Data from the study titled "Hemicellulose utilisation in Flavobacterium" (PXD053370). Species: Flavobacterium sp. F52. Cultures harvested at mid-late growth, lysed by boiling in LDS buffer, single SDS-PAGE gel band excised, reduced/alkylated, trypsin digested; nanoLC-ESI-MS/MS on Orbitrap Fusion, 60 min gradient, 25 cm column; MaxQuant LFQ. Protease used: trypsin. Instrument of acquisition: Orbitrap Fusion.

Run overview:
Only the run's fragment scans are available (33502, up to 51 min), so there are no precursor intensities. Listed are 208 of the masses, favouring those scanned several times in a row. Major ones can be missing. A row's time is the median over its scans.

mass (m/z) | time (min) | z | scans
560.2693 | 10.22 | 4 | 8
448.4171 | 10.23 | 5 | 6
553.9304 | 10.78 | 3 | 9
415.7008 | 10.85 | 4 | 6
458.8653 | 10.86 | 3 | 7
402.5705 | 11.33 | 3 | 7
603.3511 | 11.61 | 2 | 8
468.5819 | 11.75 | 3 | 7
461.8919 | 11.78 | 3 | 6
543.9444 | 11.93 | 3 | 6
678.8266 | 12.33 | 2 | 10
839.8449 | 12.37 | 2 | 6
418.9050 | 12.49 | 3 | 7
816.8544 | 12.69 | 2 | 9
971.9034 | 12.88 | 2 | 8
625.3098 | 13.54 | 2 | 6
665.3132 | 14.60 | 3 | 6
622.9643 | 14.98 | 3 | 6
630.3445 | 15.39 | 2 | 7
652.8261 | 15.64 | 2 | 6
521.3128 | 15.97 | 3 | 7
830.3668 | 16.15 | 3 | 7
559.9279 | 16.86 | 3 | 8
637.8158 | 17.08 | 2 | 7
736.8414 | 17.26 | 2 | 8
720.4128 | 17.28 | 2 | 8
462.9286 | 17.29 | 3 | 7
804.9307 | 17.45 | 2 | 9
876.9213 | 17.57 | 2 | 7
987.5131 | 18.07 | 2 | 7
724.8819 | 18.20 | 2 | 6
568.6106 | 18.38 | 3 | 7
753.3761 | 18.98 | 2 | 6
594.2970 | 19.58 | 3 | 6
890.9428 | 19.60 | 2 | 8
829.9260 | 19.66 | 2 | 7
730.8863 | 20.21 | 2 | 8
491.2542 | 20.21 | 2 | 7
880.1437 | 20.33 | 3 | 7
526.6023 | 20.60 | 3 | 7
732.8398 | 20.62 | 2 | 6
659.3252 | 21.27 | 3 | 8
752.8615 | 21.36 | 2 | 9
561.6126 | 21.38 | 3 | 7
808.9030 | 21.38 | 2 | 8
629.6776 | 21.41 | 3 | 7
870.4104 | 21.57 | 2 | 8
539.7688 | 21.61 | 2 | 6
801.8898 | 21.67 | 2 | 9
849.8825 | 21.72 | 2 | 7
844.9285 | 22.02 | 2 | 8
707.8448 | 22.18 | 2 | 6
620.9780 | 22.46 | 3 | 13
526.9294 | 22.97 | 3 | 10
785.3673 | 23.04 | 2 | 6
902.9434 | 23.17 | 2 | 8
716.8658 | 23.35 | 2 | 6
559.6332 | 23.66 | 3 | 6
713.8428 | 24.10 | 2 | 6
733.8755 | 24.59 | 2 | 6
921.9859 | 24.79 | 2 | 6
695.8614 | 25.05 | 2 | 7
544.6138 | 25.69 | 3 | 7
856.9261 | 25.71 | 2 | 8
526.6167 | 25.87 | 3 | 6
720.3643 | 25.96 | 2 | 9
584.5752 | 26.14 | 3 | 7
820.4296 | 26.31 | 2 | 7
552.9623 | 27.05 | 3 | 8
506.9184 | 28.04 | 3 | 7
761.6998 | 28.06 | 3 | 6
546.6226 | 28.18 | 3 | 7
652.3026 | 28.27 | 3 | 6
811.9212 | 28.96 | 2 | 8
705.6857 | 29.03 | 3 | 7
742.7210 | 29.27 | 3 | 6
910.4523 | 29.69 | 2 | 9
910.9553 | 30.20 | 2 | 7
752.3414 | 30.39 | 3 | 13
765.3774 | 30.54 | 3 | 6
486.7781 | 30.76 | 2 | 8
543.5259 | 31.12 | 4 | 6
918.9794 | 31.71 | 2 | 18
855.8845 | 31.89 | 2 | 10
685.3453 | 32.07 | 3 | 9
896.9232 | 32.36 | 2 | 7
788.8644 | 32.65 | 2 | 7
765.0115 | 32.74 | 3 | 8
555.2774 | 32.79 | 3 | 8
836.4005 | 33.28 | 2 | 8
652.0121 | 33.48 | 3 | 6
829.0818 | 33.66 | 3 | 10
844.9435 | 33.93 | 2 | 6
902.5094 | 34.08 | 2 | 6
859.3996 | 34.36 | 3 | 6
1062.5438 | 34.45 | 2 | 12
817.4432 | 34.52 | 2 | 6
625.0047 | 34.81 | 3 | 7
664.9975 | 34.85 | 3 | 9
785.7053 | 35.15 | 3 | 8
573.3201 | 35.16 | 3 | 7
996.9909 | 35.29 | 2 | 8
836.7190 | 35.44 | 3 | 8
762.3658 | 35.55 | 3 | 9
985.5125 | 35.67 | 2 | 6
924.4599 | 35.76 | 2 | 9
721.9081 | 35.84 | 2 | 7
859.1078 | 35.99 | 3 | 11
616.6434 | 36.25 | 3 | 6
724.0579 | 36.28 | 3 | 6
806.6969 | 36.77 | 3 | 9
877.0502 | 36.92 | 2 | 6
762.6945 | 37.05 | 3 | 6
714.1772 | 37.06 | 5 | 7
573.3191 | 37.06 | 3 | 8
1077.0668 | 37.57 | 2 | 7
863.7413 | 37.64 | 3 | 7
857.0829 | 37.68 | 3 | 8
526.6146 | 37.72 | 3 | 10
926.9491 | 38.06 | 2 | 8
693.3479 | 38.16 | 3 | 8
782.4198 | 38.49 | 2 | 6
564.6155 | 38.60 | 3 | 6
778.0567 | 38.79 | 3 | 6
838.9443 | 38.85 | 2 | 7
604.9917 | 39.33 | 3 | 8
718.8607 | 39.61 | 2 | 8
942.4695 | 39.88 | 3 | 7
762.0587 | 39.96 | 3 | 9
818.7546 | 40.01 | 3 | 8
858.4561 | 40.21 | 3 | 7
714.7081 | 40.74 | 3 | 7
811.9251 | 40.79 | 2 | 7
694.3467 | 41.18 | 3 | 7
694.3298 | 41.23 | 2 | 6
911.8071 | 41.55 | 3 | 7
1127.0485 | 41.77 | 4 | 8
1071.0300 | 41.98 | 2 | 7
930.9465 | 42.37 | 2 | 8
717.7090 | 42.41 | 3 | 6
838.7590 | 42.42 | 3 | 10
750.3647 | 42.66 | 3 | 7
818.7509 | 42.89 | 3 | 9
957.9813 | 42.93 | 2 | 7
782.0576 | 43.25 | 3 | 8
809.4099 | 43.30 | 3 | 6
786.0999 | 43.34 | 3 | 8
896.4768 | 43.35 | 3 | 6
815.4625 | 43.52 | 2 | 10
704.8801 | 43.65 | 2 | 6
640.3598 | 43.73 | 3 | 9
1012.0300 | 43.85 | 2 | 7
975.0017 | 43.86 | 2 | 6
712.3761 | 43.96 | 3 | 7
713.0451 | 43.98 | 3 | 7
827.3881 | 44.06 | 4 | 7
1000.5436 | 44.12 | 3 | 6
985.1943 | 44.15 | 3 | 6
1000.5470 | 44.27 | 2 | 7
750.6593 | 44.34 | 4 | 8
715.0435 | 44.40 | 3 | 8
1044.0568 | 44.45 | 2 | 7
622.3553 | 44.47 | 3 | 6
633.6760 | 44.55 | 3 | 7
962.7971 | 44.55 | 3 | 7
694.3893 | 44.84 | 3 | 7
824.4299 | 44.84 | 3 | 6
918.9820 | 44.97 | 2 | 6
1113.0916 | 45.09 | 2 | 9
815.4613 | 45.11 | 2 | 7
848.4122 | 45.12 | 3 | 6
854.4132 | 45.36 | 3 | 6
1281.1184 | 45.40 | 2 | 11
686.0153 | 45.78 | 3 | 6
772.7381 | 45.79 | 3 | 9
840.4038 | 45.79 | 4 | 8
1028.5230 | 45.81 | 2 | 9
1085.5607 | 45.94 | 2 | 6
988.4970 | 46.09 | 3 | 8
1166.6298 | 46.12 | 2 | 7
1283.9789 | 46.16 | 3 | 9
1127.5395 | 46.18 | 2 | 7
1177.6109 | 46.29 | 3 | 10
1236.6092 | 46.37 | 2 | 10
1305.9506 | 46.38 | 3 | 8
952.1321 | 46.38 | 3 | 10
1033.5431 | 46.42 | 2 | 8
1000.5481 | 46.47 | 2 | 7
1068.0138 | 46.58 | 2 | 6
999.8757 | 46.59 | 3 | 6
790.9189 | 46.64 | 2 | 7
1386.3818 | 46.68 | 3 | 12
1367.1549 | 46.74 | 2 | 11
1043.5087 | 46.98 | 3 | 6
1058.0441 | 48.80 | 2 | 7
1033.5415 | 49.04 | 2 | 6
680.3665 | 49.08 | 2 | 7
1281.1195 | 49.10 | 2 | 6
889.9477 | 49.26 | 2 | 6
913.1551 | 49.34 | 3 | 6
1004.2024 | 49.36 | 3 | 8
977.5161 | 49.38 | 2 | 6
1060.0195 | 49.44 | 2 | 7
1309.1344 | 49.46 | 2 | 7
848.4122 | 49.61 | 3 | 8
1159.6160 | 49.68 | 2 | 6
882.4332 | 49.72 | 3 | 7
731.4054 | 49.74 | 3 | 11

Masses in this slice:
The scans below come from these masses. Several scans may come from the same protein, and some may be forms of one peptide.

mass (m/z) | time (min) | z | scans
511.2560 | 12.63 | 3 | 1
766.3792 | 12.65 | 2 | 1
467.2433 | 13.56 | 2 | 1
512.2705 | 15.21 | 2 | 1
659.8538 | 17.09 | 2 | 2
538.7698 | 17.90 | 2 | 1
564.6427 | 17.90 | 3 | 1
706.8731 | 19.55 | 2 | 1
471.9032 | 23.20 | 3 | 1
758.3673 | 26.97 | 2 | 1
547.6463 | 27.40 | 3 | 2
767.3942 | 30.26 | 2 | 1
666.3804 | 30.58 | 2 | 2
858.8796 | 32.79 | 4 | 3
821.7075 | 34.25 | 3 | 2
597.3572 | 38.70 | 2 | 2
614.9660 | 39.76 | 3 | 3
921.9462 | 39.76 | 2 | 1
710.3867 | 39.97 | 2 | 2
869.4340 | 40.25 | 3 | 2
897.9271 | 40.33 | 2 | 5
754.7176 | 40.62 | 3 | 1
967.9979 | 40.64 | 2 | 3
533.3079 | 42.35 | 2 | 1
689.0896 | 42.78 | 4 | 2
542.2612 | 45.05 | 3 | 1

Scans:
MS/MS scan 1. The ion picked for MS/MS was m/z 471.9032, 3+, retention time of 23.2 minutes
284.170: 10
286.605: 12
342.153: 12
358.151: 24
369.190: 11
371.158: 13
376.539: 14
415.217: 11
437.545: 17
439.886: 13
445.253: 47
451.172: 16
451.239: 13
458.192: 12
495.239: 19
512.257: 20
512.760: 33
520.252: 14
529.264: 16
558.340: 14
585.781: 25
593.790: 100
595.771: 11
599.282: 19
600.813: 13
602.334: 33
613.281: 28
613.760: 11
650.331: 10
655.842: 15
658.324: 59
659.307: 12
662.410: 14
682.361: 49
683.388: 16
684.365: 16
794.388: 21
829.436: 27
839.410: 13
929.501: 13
Labelled peaks: 593.790 (y(10)++); 682.361 (y(6)); 829.436 (y(7)); 358.151 (internal YGH); 512.257 (y(9)++); 342.153 (internal GHF); 415.217 (y(7)++); 650.331 (y(11)++)
Matches: {"NIYGHFAEHLGR": "probable, 90%"}

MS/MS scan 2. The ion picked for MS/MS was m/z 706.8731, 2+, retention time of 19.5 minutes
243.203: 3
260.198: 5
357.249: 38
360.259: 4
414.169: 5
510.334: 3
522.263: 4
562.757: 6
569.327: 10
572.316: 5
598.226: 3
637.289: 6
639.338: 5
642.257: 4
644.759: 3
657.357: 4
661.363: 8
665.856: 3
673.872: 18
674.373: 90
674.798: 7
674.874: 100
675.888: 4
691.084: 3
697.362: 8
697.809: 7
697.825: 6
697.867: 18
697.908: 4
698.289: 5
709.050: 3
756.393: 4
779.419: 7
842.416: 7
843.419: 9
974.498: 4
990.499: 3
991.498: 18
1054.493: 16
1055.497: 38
Labelled peaks: -
Matches: unknown

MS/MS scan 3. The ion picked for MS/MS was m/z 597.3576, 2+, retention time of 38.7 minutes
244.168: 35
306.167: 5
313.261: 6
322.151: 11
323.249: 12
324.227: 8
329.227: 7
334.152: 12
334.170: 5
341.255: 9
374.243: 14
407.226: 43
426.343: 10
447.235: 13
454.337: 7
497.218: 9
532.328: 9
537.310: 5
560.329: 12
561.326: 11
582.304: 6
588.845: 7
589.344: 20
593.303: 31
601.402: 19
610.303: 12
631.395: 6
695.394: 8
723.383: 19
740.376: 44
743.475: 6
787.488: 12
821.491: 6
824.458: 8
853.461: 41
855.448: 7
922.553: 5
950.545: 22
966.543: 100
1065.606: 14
Labelled peaks: 966.543 (y(7)); 740.376 (y(5)); 407.226 (y(3)); 853.461 (y(6)); 244.168 (y(2)); 593.303 (y(4)); 950.545 (b(7)); 601.402 (b(5)); 374.243 (internal LLF); 1065.606 (y(8)); 447.235 (internal LFW); 323.249 (b(3)-H2O); 334.152 (internal FW); 787.488 (b(6)); 610.303 (internal LFWY); 426.343 (a(4)); 341.255 (b(3)); 497.218 (internal FWY); 324.227 (b(3)-NH3); 588.845 (prec-NH3++); 454.337 (b(4)); 313.261 (a(3)); 922.553 (a(7))
Matches: {"KVLLFWYPK": "secure, 99%"}

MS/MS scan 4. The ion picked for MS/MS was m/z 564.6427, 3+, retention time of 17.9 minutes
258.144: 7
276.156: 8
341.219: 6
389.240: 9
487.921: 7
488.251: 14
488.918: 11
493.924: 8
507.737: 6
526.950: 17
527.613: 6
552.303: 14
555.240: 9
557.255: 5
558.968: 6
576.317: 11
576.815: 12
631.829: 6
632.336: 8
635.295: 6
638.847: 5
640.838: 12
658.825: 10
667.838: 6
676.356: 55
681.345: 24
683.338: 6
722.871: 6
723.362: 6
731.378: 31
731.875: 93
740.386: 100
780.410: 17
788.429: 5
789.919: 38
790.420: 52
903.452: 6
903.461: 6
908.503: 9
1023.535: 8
Labelled peaks: 740.386 (y(12)++); 731.875 (y(12)-NH3++); 676.356 (y(11)++); 790.420 (y(13)++ iso1); 789.919 (y(13)++); 731.378 (y(12)-H2O++); 681.345 (y(5)); 780.410 (y(6)); 526.950 (y(13)+++); 552.303 (y(4)); 576.815 (y(9)++ iso1); 640.838 (y(10)++); 576.317 (y(9)++); 389.240 (y(3)); 908.503 (y(7)); 632.336 (y(10)-H2O++ iso1); 1023.535 (y(8)); 276.156 (y(2)); 493.924 (y(12)+++); 258.144 (y(2)-H2O); 631.829 (y(10)-H2O++); 341.219 (b(3)); 667.838 (y(11)-NH3++); 558.968 (prec-NH3+++)
Matches: {"LVQAEKDKVEYLEK": "secure, 99%"}

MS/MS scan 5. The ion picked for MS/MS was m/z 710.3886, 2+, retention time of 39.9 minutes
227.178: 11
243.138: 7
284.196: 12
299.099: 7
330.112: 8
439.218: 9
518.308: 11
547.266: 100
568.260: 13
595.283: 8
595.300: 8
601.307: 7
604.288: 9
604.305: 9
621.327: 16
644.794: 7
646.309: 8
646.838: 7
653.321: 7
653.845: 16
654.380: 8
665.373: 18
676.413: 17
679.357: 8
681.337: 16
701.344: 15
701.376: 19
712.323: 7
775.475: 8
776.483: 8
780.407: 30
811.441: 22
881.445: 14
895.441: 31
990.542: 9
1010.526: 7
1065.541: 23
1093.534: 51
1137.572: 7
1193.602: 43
Labelled peaks: 1193.602 (y(11)); 895.441 (y(7)); 780.407 (y(6)); 1065.541 (y(9)); 701.376 (prec-H2O++); 681.337 (y(5)); 653.845 (y(12)++); 568.260 (y(4)); 284.196 (b(3)); 227.178 (b(2)); 439.218 (y(3))
Matches: {"ILGAGLDVLEYEK": "secure, 99%"}

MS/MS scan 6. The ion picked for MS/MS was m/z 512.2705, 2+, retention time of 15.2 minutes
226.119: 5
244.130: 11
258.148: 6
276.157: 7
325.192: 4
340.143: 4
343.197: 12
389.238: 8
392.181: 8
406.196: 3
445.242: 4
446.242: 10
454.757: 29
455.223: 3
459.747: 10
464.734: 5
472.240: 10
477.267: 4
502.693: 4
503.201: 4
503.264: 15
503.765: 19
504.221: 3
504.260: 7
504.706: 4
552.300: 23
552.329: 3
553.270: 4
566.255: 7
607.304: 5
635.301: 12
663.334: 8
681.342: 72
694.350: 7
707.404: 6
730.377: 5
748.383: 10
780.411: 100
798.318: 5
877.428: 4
Against scan 4, this peptide measures about 668.38 Da lighter. Recurring here: scan 4's y(2), y(3), y(4), y(5) and y(6).
Labelled peaks: 780.411 (y(6)); 681.342 (y(5)); 454.757 (y(7)++); 552.300 (y(4)); 503.264 (prec-H2O++); 343.197 (b(3)); 635.301 (b(5)); 244.130 (b(2)); 472.240 (b(4)); 446.242 (y(7)-NH3++); 748.383 (b(6)); 392.181 (internal VEY); 389.238 (y(3)); 663.334 (y(5)-H2O); 276.157 (y(2)); 730.377 (b(6)-H2O); 226.119 (b(2)-H2O); 607.304 (a(5)); 877.428 (b(7)); 406.196 (internal EYL)
Matches: {"DKVEYLEK": "secure, 99%"}

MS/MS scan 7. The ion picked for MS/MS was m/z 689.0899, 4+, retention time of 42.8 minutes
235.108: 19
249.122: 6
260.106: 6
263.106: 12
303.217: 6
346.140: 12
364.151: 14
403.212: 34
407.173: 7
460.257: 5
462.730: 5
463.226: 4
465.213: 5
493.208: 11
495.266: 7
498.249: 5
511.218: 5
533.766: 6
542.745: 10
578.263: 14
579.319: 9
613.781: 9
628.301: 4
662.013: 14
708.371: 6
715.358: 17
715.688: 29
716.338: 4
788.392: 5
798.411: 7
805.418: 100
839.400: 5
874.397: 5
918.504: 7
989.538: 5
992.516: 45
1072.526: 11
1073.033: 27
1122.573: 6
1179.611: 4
Labelled peaks: 805.418 (y(6)); 992.516 (y(17)++); 403.212 (y(6)++); 715.688 (y(18)+++ iso1); 1073.033 (y(18)++ iso1); 235.108 (a(2)); 715.358 (y(18)+++); 364.151 (b(3)); 662.013 (y(17)+++); 346.140 (b(3)-H2O); 263.106 (b(2)); 493.208 (b(4)-H2O); 1072.526 (y(18)++); 579.319 (y(4)); 918.504 (y(7)); 407.173 (internal FVC(+57.02)); 495.266 (y(8)++); 249.122 (internal FT); 708.371 (y(5)); 260.106 (internal VC(+57.02)); 303.217 (y(2)); 874.397 (b(15)-NH3++); 989.538 (y(8)); 788.392 (y(6)-NH3); 511.218 (b(4))
Matches: {"DFTFVC(+57.02)PTELHAFQAALPEFEKR": "secure, 99%"}

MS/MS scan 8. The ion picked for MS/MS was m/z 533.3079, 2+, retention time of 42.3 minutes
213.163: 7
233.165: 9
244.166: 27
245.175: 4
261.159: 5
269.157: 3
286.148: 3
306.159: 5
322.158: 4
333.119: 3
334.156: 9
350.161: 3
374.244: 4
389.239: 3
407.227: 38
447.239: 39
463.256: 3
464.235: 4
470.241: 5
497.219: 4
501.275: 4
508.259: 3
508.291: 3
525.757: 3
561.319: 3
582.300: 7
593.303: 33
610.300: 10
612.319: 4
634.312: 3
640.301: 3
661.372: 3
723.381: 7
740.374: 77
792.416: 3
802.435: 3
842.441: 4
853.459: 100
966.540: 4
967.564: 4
Against scan 3, this peptide measures about 128.10 Da lighter. Recurring here: that scan's y(2), y(3), y(4), y(5), y(6) and y(7).
Labelled peaks: 853.459 (y(6)); 740.374 (y(5)); 447.239 (internal LFW); 407.227 (y(3)); 593.303 (y(4)); 244.166 (y(2)); 610.300 (internal LFWY); 334.156 (internal FW); 233.165 (internal LF-CO); 213.163 (b(2)); 261.159 (internal LF); 306.159 (internal FW-CO); 497.219 (internal FWY); 374.244 (internal LLF); 966.540 (y(7))
Matches: {"VLLFWYPK": "secure, 99%"}

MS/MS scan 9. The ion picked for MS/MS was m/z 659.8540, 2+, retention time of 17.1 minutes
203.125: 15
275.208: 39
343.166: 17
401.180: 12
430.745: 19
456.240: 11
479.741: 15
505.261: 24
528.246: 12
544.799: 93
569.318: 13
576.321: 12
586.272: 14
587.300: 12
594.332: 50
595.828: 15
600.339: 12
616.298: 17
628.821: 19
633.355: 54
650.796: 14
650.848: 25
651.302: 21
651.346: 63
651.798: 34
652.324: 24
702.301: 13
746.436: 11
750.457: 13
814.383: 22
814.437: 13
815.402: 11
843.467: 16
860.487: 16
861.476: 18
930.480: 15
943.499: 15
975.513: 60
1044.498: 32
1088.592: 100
Labelled peaks: 1088.592 (y(9)); 544.799 (y(9)++); 651.346 (prec-NH3++); 975.513 (y(8)); 633.355 (y(5)); 594.332 (y(10)++); 275.208 (y(2)); 1044.498 (b(9)); 650.848 (prec-H2O++); 505.261 (y(4)); 430.745 (y(7)++); 843.467 (y(7)-NH3); 860.487 (y(7)); 479.741 (y(8)-NH3++); 814.437 (b(7)); 746.436 (y(6)); 456.240 (b(8)-H2O++)
Matches: {"MVLDNLKDDKK": "secure, 99%"}

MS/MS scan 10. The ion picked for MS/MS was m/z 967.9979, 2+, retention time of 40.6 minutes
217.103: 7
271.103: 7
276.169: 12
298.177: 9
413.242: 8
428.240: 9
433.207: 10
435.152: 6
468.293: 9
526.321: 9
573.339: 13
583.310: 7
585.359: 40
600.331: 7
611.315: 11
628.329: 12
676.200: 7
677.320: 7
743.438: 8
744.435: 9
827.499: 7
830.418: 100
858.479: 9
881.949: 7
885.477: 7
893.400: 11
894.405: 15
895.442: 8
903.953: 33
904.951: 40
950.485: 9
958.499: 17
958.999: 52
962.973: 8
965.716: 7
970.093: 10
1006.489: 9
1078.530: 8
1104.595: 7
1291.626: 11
Labelled peaks: 830.418 (y(16)++); 958.999 (prec-H2O++); 903.953 (y(17)++); 573.339 (b(5)); 276.169 (b(2)); 893.400 (y(8)); 1291.626 (y(12)); 1006.489 (y(9)); 858.479 (b(8)); 298.177 (internal PSI); 895.442 (y(17)-NH3++); 743.438 (b(7)); 583.310 (internal PSIAVD); 677.320 (y(6))
Matches: {"KFPSIAVDAISEMGDNLK": "secure, 99%"}

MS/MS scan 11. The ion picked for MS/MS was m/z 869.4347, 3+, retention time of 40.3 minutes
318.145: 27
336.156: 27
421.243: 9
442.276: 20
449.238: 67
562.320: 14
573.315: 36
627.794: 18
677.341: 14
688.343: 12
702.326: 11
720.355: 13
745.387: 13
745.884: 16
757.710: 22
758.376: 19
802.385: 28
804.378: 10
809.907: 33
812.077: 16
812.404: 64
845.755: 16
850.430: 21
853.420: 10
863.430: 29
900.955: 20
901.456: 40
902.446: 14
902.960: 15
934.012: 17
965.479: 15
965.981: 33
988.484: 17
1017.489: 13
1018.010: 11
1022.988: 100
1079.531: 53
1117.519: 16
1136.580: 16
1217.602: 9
Labelled peaks: 1022.988 (y(18)++); 449.238 (b(4)); 1079.531 (y(19)++); 901.456 (y(8)); 573.315 (y(5)); 809.907 (b(14)++); 965.981 (y(17)++ iso1); 863.430 (prec-H2O+++); 802.385 (y(7)); 318.145 (b(3)-H2O); 336.156 (b(3)); 850.430 (y(15)++); 900.955 (y(16)++); 442.276 (y(4)); 627.794 (y(11)++); 988.484 (y(9)); 1117.519 (y(10)); 812.077 (y(21)+++); 745.884 (b(13)++ iso1); 845.755 (y(22)+++); 965.479 (y(17)++); 902.960 (b(16)++); 562.320 (b(5)); 1017.489 (b(18)++); 745.387 (b(13)++); 688.343 (y(6)); 853.420 (b(15)++); 1217.602 (y(21)++); 421.243 (a(4))
Matches: {"ATYLIDETGKIFHESVNDMPLGR": "secure, 99%"}

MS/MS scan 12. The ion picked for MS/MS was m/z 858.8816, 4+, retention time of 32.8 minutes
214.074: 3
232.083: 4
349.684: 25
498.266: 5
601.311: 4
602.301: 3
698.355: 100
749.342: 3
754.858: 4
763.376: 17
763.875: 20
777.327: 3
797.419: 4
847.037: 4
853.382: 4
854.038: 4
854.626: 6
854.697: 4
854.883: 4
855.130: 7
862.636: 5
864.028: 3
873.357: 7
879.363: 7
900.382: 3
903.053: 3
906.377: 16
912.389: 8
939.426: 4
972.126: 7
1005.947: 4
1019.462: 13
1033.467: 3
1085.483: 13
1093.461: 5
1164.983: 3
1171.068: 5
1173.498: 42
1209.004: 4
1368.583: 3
Labelled peaks: -
Matches: no reliable match

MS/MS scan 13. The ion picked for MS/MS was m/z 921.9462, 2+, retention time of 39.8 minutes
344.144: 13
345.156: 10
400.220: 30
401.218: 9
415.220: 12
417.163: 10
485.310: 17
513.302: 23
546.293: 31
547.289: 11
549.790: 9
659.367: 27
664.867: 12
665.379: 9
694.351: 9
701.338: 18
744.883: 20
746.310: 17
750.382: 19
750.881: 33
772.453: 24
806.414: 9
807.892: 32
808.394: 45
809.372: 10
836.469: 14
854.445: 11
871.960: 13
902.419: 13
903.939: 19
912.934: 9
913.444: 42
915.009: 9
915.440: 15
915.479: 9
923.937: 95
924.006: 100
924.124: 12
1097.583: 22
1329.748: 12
Labelled peaks: 808.394 (y(14)++ iso1); 913.444 (prec-NH3++); 750.881 (y(13)++ iso1); 807.892 (y(14)++); 546.293 (y(4)); 400.220 (y(3)-NH3); 659.367 (y(5)); 772.453 (y(6)); 1097.583 (y(9)); 750.382 (y(13)++); 746.310 (b(7)); 344.144 (b(3)); 417.163 (internal DDVS); 912.934 (prec-H2O++)
Matches: {"LDDVSTDGMHLIEEIR": "probable, 90%"}

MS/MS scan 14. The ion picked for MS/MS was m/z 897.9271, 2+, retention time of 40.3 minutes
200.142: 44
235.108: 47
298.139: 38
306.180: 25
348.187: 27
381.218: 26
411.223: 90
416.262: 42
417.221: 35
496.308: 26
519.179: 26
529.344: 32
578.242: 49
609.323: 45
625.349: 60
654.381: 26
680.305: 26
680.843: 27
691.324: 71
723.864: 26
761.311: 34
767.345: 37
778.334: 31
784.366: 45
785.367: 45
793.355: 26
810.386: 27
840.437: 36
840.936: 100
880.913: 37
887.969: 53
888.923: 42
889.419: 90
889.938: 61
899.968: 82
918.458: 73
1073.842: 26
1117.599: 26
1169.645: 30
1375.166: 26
Labelled peaks: 889.419 (prec-NH3++); 918.458 (y(8)); 691.324 (y(6)); 578.242 (y(5)); 784.366 (y(14)++); 200.142 (a(2)); 888.923 (prec-H2O++); 298.139 (b(3)-NH3); 761.311 (b(7)-NH3); 778.334 (b(7)); 348.187 (y(3))
Matches: {"NLSSDNFVNLLDDSNK": "probable, 90%"}

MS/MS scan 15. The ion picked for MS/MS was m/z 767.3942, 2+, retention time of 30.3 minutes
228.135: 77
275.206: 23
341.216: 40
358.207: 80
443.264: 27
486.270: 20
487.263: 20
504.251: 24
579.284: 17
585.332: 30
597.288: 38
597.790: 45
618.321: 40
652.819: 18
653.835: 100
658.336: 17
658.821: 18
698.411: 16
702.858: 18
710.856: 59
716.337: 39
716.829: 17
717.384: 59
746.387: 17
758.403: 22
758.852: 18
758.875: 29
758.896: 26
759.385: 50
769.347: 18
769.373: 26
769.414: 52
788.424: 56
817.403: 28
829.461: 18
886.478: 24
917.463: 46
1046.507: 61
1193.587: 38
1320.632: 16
Labelled peaks: 653.835 (y(11)++); 228.135 (b(2)); 1046.507 (y(9)); 710.856 (y(12)++); 717.384 (y(6)); 788.424 (y(7)); 917.463 (y(8)); 597.790 (y(10)++ iso1); 341.216 (b(3)); 618.321 (y(5)); 597.288 (y(10)++); 1193.587 (y(10)); 817.403 (b(7)); 758.896 (prec-NH3++); 275.206 (y(2)); 758.403 (prec-H2O++)
Matches: {"INIFEEAVNNN(+0.98)KK": "favoured, 65%", "INIFEEAVN(+0.98)NNKK": "outside chance, 15%", "INIFEEAVNN(+0.98)NKK": "outside chance, 15%"}
The doubt is over which residue is modified.

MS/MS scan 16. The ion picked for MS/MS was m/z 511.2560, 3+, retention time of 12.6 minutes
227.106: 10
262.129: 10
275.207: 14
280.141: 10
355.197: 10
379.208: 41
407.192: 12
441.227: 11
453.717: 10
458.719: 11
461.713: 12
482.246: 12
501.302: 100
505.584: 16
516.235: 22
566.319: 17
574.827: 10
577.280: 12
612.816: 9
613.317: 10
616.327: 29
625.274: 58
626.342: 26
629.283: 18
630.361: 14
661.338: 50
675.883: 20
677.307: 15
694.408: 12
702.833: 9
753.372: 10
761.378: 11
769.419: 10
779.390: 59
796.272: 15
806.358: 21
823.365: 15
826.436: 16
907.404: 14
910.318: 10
Labelled peaks: 501.302 (y(4)); 779.390 (y(6)); 625.274 (b(6)); 379.208 (b(4)); 616.327 (y(5)); 516.235 (b(9)++); 629.283 (b(11)++); 505.584 (prec-NH3+++); 275.207 (y(2)); 407.192 (internal DKY); 577.280 (y(9)++); 761.378 (y(6)-H2O); 458.719 (b(8)++); 753.372 (b(7)); 262.129 (b(3)-H2O); 280.141 (b(3)); 355.197 (internal PEK)
Matches: {"HAAVMDKYDPEKK": "secure, 99%"}

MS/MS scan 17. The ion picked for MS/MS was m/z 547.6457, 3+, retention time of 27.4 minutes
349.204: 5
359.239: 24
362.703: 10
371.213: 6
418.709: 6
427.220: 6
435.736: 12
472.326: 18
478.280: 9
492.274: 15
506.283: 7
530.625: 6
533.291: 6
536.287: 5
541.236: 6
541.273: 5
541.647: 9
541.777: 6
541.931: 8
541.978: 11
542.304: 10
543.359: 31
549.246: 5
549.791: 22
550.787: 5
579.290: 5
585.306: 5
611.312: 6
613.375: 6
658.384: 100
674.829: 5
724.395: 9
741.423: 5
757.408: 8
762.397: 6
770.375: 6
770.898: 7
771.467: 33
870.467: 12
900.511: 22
Labelled peaks: 658.384 (y(6)); 771.467 (y(7)); 543.359 (y(5)); 359.239 (y(3)); 549.791 (b(9)++); 900.511 (y(8)); 472.326 (y(4)); 492.274 (b(8)++); 435.736 (b(7)++); 870.467 (b(7)); 541.978 (prec-NH3+++); 362.703 (b(6)-NH3++); 541.647 (prec-H2O+++); 724.395 (b(6)-NH3); 506.283 (y(9)-NH3++); 427.220 (b(7)-NH3++); 371.213 (b(6)++); 541.777 (b(9)-NH3++ iso1); 741.423 (b(6)); 585.306 (b(10)++); 541.273 (b(9)-NH3++)
Matches: {"KKENLQELDAIALR": "secure, 99%"}

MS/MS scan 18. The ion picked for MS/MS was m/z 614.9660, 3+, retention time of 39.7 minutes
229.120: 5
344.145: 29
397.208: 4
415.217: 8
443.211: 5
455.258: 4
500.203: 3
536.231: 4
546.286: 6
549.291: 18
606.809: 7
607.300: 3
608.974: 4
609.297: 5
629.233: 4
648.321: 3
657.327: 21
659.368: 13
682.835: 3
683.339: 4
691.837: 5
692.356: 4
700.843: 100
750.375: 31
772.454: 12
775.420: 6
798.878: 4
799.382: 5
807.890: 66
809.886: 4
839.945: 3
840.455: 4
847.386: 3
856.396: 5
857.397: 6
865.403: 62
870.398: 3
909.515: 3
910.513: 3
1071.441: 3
The same neutral mass as scan 13, at another charge and at about the same time. Recurring here: that scan's b(3), y(4), y(5), y(6), y(13)++ and y(14)++.
Labelled peaks: 700.843 (y(12)++); 807.890 (y(14)++); 865.403 (y(15)++); 750.375 (y(13)++); 344.145 (b(3)); 657.327 (y(11)++); 549.291 (y(9)++); 659.368 (y(5)); 772.454 (y(6)); 415.217 (a(4)); 606.809 (y(10)++); 546.286 (y(4)); 229.120 (b(2)); 691.837 (y(12)-H2O++); 799.382 (y(14)-NH3++); 609.297 (prec-NH3+++); 856.396 (y(15)-H2O++); 443.211 (b(4)); 798.878 (y(14)-H2O++); 536.231 (b(10)++); 608.974 (prec-H2O+++); 455.258 (y(7)++); 910.513 (y(7) iso1); 648.321 (y(11)-H2O++); 909.515 (y(7)); 1071.441 (b(10))
Matches: {"LDDVSTDGMHLIEEIR": "secure, 99%"}

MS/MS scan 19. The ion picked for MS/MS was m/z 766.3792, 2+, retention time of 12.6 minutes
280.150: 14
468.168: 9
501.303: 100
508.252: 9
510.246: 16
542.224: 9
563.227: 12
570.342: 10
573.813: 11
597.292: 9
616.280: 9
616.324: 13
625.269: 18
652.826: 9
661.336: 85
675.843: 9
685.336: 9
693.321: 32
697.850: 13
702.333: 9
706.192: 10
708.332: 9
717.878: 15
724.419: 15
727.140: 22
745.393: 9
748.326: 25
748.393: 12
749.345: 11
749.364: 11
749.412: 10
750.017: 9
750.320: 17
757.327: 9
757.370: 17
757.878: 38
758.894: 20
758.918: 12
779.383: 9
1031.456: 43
Same neutral mass as scan 16, in a different charge state and at about the same time. The peaks in common include that scan's b(6), y(4), y(5) and y(6).
Labelled peaks: 501.303 (y(4)); 1031.456 (b(9)); 757.878 (prec-NH3++); 693.321 (b(12)++); 625.269 (b(6)); 757.370 (prec-H2O++); 510.246 (b(5)); 616.324 (y(5)); 697.850 (y(12)++); 779.383 (y(6))
Matches: {"HAAVMDKYDPEKK": "secure, 99%"}

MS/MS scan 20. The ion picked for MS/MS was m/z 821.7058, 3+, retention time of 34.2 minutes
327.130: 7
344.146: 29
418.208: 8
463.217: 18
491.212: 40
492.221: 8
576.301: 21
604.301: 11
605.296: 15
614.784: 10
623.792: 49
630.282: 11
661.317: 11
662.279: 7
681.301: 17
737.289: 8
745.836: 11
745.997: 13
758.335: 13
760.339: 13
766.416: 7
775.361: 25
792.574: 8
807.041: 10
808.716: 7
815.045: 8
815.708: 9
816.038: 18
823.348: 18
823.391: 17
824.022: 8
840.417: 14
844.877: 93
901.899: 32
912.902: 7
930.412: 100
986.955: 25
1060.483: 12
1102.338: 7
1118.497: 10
Labelled peaks: 930.412 (y(18)++); 844.877 (y(16)++); 623.792 (y(12)++); 491.212 (b(4)); 901.899 (y(17)++); 344.146 (b(3)); 775.361 (b(7)); 986.955 (y(19)++); 576.301 (a(5)); 463.217 (a(4)); 816.038 (prec-NH3+++); 681.301 (y(13)++); 823.391 (y(8)-NH3); 840.417 (y(8)); 758.335 (b(7)-NH3); 1060.483 (y(20)++); 604.301 (b(5)); 630.282 (y(6)); 745.836 (y(14)++); 661.317 (b(6)); 614.784 (y(12)-H2O++); 815.708 (prec-H2O+++); 418.208 (y(4))
Matches: {"LDDFLGNPTEDPHGDPIPDAN(+0.98)GR": "probable, 90%"}

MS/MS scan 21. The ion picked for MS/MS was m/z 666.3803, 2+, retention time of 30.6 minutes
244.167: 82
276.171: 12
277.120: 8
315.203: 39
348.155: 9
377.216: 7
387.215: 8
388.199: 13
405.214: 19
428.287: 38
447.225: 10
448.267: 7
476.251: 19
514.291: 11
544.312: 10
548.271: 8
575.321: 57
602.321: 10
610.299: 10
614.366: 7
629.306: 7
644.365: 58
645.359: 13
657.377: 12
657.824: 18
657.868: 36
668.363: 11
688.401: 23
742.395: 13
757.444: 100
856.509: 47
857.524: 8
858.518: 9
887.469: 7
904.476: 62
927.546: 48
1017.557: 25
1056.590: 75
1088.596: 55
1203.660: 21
Labelled peaks: 757.444 (y(7)); 244.167 (y(2)); 1056.590 (y(10)); 904.476 (b(8)); 644.365 (y(6)); 575.321 (b(5)); 1088.596 (b(10)); 927.546 (y(9)); 856.509 (y(8)); 315.203 (y(3)); 428.287 (y(4)); 657.868 (prec-NH3++); 1017.557 (b(9)); 688.401 (b(6)); 1203.660 (y(11)); 405.214 (b(3)); 476.251 (b(4)); 657.377 (prec-H2O++); 276.171 (b(2)); 447.225 (internal FEAV); 348.155 (internal FEA); 277.120 (internal FE); 377.216 (a(3))
Matches: {"KFEAVLTDIAPK": "secure, 99%"}

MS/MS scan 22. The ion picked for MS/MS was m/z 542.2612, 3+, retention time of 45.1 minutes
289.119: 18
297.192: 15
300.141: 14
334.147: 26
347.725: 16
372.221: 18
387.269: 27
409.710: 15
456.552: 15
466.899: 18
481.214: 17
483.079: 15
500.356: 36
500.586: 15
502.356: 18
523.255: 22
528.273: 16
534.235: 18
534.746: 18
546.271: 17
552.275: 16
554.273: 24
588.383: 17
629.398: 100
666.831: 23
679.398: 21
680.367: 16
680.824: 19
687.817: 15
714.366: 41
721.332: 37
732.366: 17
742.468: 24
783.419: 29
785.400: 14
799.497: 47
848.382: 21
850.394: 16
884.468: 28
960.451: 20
Labelled peaks: 554.273 (y(8)++); 960.451 (y(7)); 546.271 (y(4))
Matches: {"AIGEFFLDWFDHK": "probable, 90%"}

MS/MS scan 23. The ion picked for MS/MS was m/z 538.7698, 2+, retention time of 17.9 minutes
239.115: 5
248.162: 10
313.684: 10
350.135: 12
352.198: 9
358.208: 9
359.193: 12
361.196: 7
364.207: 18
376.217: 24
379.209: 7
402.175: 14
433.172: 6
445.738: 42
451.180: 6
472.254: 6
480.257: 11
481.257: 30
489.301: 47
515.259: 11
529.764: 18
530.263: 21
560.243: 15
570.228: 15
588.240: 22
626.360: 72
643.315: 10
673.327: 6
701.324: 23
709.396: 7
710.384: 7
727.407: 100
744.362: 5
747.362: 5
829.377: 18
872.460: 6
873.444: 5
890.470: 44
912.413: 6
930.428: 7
Labelled peaks: 727.407 (y(6)); 626.360 (y(5)); 489.301 (y(4)); 890.470 (y(7)); 445.738 (y(7)++); 481.257 (y(8)++); 376.217 (y(3)); 701.324 (b(6)); 588.240 (b(5)); 530.263 (prec-H2O++ iso1); 829.377 (b(7)); 529.764 (prec-H2O++); 364.207 (y(6)++); 560.243 (a(5)); 570.228 (b(5)-H2O); 402.175 (internal YTH); 359.193 (y(3)-NH3); 350.135 (b(3)); 515.259 (internal YTHI); 480.257 (internal THIQ); 248.162 (y(2)); 313.684 (y(5)++); 358.208 (y(3)-H2O); 352.198 (internal THI); 710.384 (y(6)-NH3); 709.396 (y(6)-H2O); 379.209 (internal HIQ); 930.428 (b(8)); 872.460 (y(7)-H2O); 912.413 (b(8)-H2O); 472.254 (y(8)-H2O++); 433.172 (b(4)-H2O); 451.180 (b(4)); 673.327 (a(6)); 873.444 (y(7)-NH3); 239.115 (internal TH)
Matches: {"DAYTHIQTK": "secure, 99%"}

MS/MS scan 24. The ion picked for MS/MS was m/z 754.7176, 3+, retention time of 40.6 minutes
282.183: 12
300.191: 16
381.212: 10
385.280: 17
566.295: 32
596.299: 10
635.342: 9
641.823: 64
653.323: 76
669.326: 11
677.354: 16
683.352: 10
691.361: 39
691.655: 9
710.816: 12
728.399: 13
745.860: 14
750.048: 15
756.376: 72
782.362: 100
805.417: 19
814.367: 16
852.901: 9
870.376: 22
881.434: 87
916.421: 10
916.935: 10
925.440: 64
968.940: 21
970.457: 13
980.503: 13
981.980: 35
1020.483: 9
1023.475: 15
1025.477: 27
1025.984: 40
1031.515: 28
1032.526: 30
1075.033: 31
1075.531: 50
Labelled peaks: 782.362 (y(6)); 881.434 (y(7)); 653.323 (y(5)); 925.440 (y(16)++); 641.823 (b(12)++); 1075.531 (y(19)++ iso1); 691.361 (b(13)++); 981.980 (y(17)++); 566.295 (y(4)); 1075.033 (y(19)++); 1031.515 (y(18)++); 805.417 (b(15)++); 300.191 (b(3)); 980.503 (y(8)); 282.183 (b(3)-H2O); 916.421 (y(16)-H2O++); 916.935 (y(16)-NH3++)
Matches: {"ISVLPTHAFNSDVVESYLDR": "probable, 90%"}

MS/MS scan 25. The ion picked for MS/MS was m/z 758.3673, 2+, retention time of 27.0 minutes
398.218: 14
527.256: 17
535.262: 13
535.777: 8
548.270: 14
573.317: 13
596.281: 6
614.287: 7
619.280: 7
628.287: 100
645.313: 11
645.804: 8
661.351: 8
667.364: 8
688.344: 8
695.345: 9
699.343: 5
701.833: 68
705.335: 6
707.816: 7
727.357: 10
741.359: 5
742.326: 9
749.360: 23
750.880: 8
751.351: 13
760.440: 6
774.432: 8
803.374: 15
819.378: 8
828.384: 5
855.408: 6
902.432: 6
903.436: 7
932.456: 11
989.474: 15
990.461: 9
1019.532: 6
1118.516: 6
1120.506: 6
Labelled peaks: 628.287 (y(11)++); 701.833 (y(12)++); 749.360 (prec-H2O++); 527.256 (b(4)); 989.474 (y(9)); 803.374 (y(7)); 398.218 (b(3)); 573.317 (y(5)); 695.345 (b(6)-H2O); 688.344 (y(6)); 619.280 (y(11)-H2O++); 614.287 (b(5)); 596.281 (b(5)-H2O); 902.432 (y(8)); 1118.516 (y(10)); 828.384 (b(7))
Matches: {"IFHESVN(+0.98)DMPLGR": "secure, 99%"}

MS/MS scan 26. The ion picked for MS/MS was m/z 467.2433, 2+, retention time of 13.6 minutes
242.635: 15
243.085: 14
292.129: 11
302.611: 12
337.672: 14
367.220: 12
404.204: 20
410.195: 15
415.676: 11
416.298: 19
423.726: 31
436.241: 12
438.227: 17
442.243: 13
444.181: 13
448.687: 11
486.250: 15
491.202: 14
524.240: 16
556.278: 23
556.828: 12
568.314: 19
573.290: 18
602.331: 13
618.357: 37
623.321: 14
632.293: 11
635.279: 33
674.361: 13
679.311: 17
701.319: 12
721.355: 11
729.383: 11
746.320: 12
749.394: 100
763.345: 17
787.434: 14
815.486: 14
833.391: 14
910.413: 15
Labelled peaks: 749.394 (y(6)); 618.357 (y(5)); 423.726 (y(7)++); 416.298 (y(3))
Matches: {"SPMSDLRK": "secure, 98%"}
Looks chimeric with: HDTHFQEEMAR (3+), giving 491.202 (b(4)); 635.279 (y(5)); 763.345 (y(6)); 910.413 (y(7))

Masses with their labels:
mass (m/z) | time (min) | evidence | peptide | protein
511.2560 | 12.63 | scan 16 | HAAVMDKYDPEKK | non-reducing end alpha-L-arabinofuranosidase (A0A444W2F0)
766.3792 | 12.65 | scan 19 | HAAVMDKYDPEKK | non-reducing end alpha-L-arabinofuranosidase (A0A444W2F0)
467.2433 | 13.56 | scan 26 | SPMSDLRK | non-reducing end alpha-L-arabinofuranosidase (A0A444W2F0)
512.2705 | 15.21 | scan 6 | DKVEYLEK | XRE family transcriptional regulator (A0A444VUP4)
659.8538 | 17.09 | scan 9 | MVLDNLKDDKK | -
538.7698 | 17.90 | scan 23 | DAYTHIQTK | Thioredoxin peroxidase (A0A444VSZ9)
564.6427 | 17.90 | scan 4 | LVQAEKDKVEYLEK | XRE family transcriptional regulator (A0A444VUP4)
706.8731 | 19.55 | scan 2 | no label | -
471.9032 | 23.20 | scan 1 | NIYGHFAEHLGR | non-reducing end alpha-L-arabinofuranosidase (A0A444W2F0)
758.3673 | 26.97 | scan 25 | IFHESVN(+0.98)DMPLGR | Thioredoxin peroxidase (A0A444VSZ9)
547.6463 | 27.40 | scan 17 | KKENLQELDAIALR | -
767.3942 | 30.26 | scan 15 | INIFEEAVNNN(+0.98)KK (site uncertain) | Thioredoxin peroxidase (A0A444VSZ9)
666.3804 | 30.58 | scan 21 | KFEAVLTDIAPK | -
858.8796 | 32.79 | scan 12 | no label | -
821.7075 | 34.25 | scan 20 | LDDFLGNPTEDPHGDPIPDAN(+0.98)GR | Transcriptional regulator MntR (A0A444VWU2)
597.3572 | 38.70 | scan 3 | KVLLFWYPK | Thioredoxin peroxidase (A0A444VSZ9)
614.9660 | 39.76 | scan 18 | LDDVSTDGMHLIEEIR | -
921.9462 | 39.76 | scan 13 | LDDVSTDGMHLIEEIR | -
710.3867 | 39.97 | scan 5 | ILGAGLDVLEYEK | a variant or close relative of D-isomer specific 2-hydroxyacid dehydrogenase (A0A444VX21)
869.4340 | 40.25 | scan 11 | ATYLIDETGKIFHESVNDMPLGR | Thioredoxin peroxidase (A0A444VSZ9)
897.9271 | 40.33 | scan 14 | NLSSDNFVNLLDDSNK | -
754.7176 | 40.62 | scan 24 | ISVLPTHAFNSDVVESYLDR | -
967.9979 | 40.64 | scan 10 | KFPSIAVDAISEMGDNLK | Thioredoxin peroxidase (A0A444VSZ9)
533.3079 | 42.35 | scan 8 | VLLFWYPK | Thioredoxin peroxidase (A0A444VSZ9)
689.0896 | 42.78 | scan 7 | DFTFVC(+57.02)PTELHAFQAALPEFEKR | Thioredoxin peroxidase (A0A444VSZ9)
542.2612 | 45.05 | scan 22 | AIGEFFLDWFDHK | -

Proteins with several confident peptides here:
- Scans 1, 16, 19 and 26: 3 peptides of non-reducing end alpha-L-arabinofuranosidase (NU08_0719, A0A444W2F0, Flavobacterium anhuiense). These scans cover residues 40-51, 170-177 and 299-311 of its 514 residues.
- Scans 3, 7, 8, 10, 11, 15, 23 and 25: 8 peptides of Thioredoxin peroxidase (NU08_4168, A0A444VSZ9, Flavobacterium anhuiense). These scans cover residues 7-68, 143-165 and 175-183 of its 212 residues.
- Scans 4 and 6: 2 peptides of XRE family transcriptional regulator (NU08_3868, A0A444VUP4, Flavobacterium anhuiense). These scans cover residues 125-138 of its 143 residues.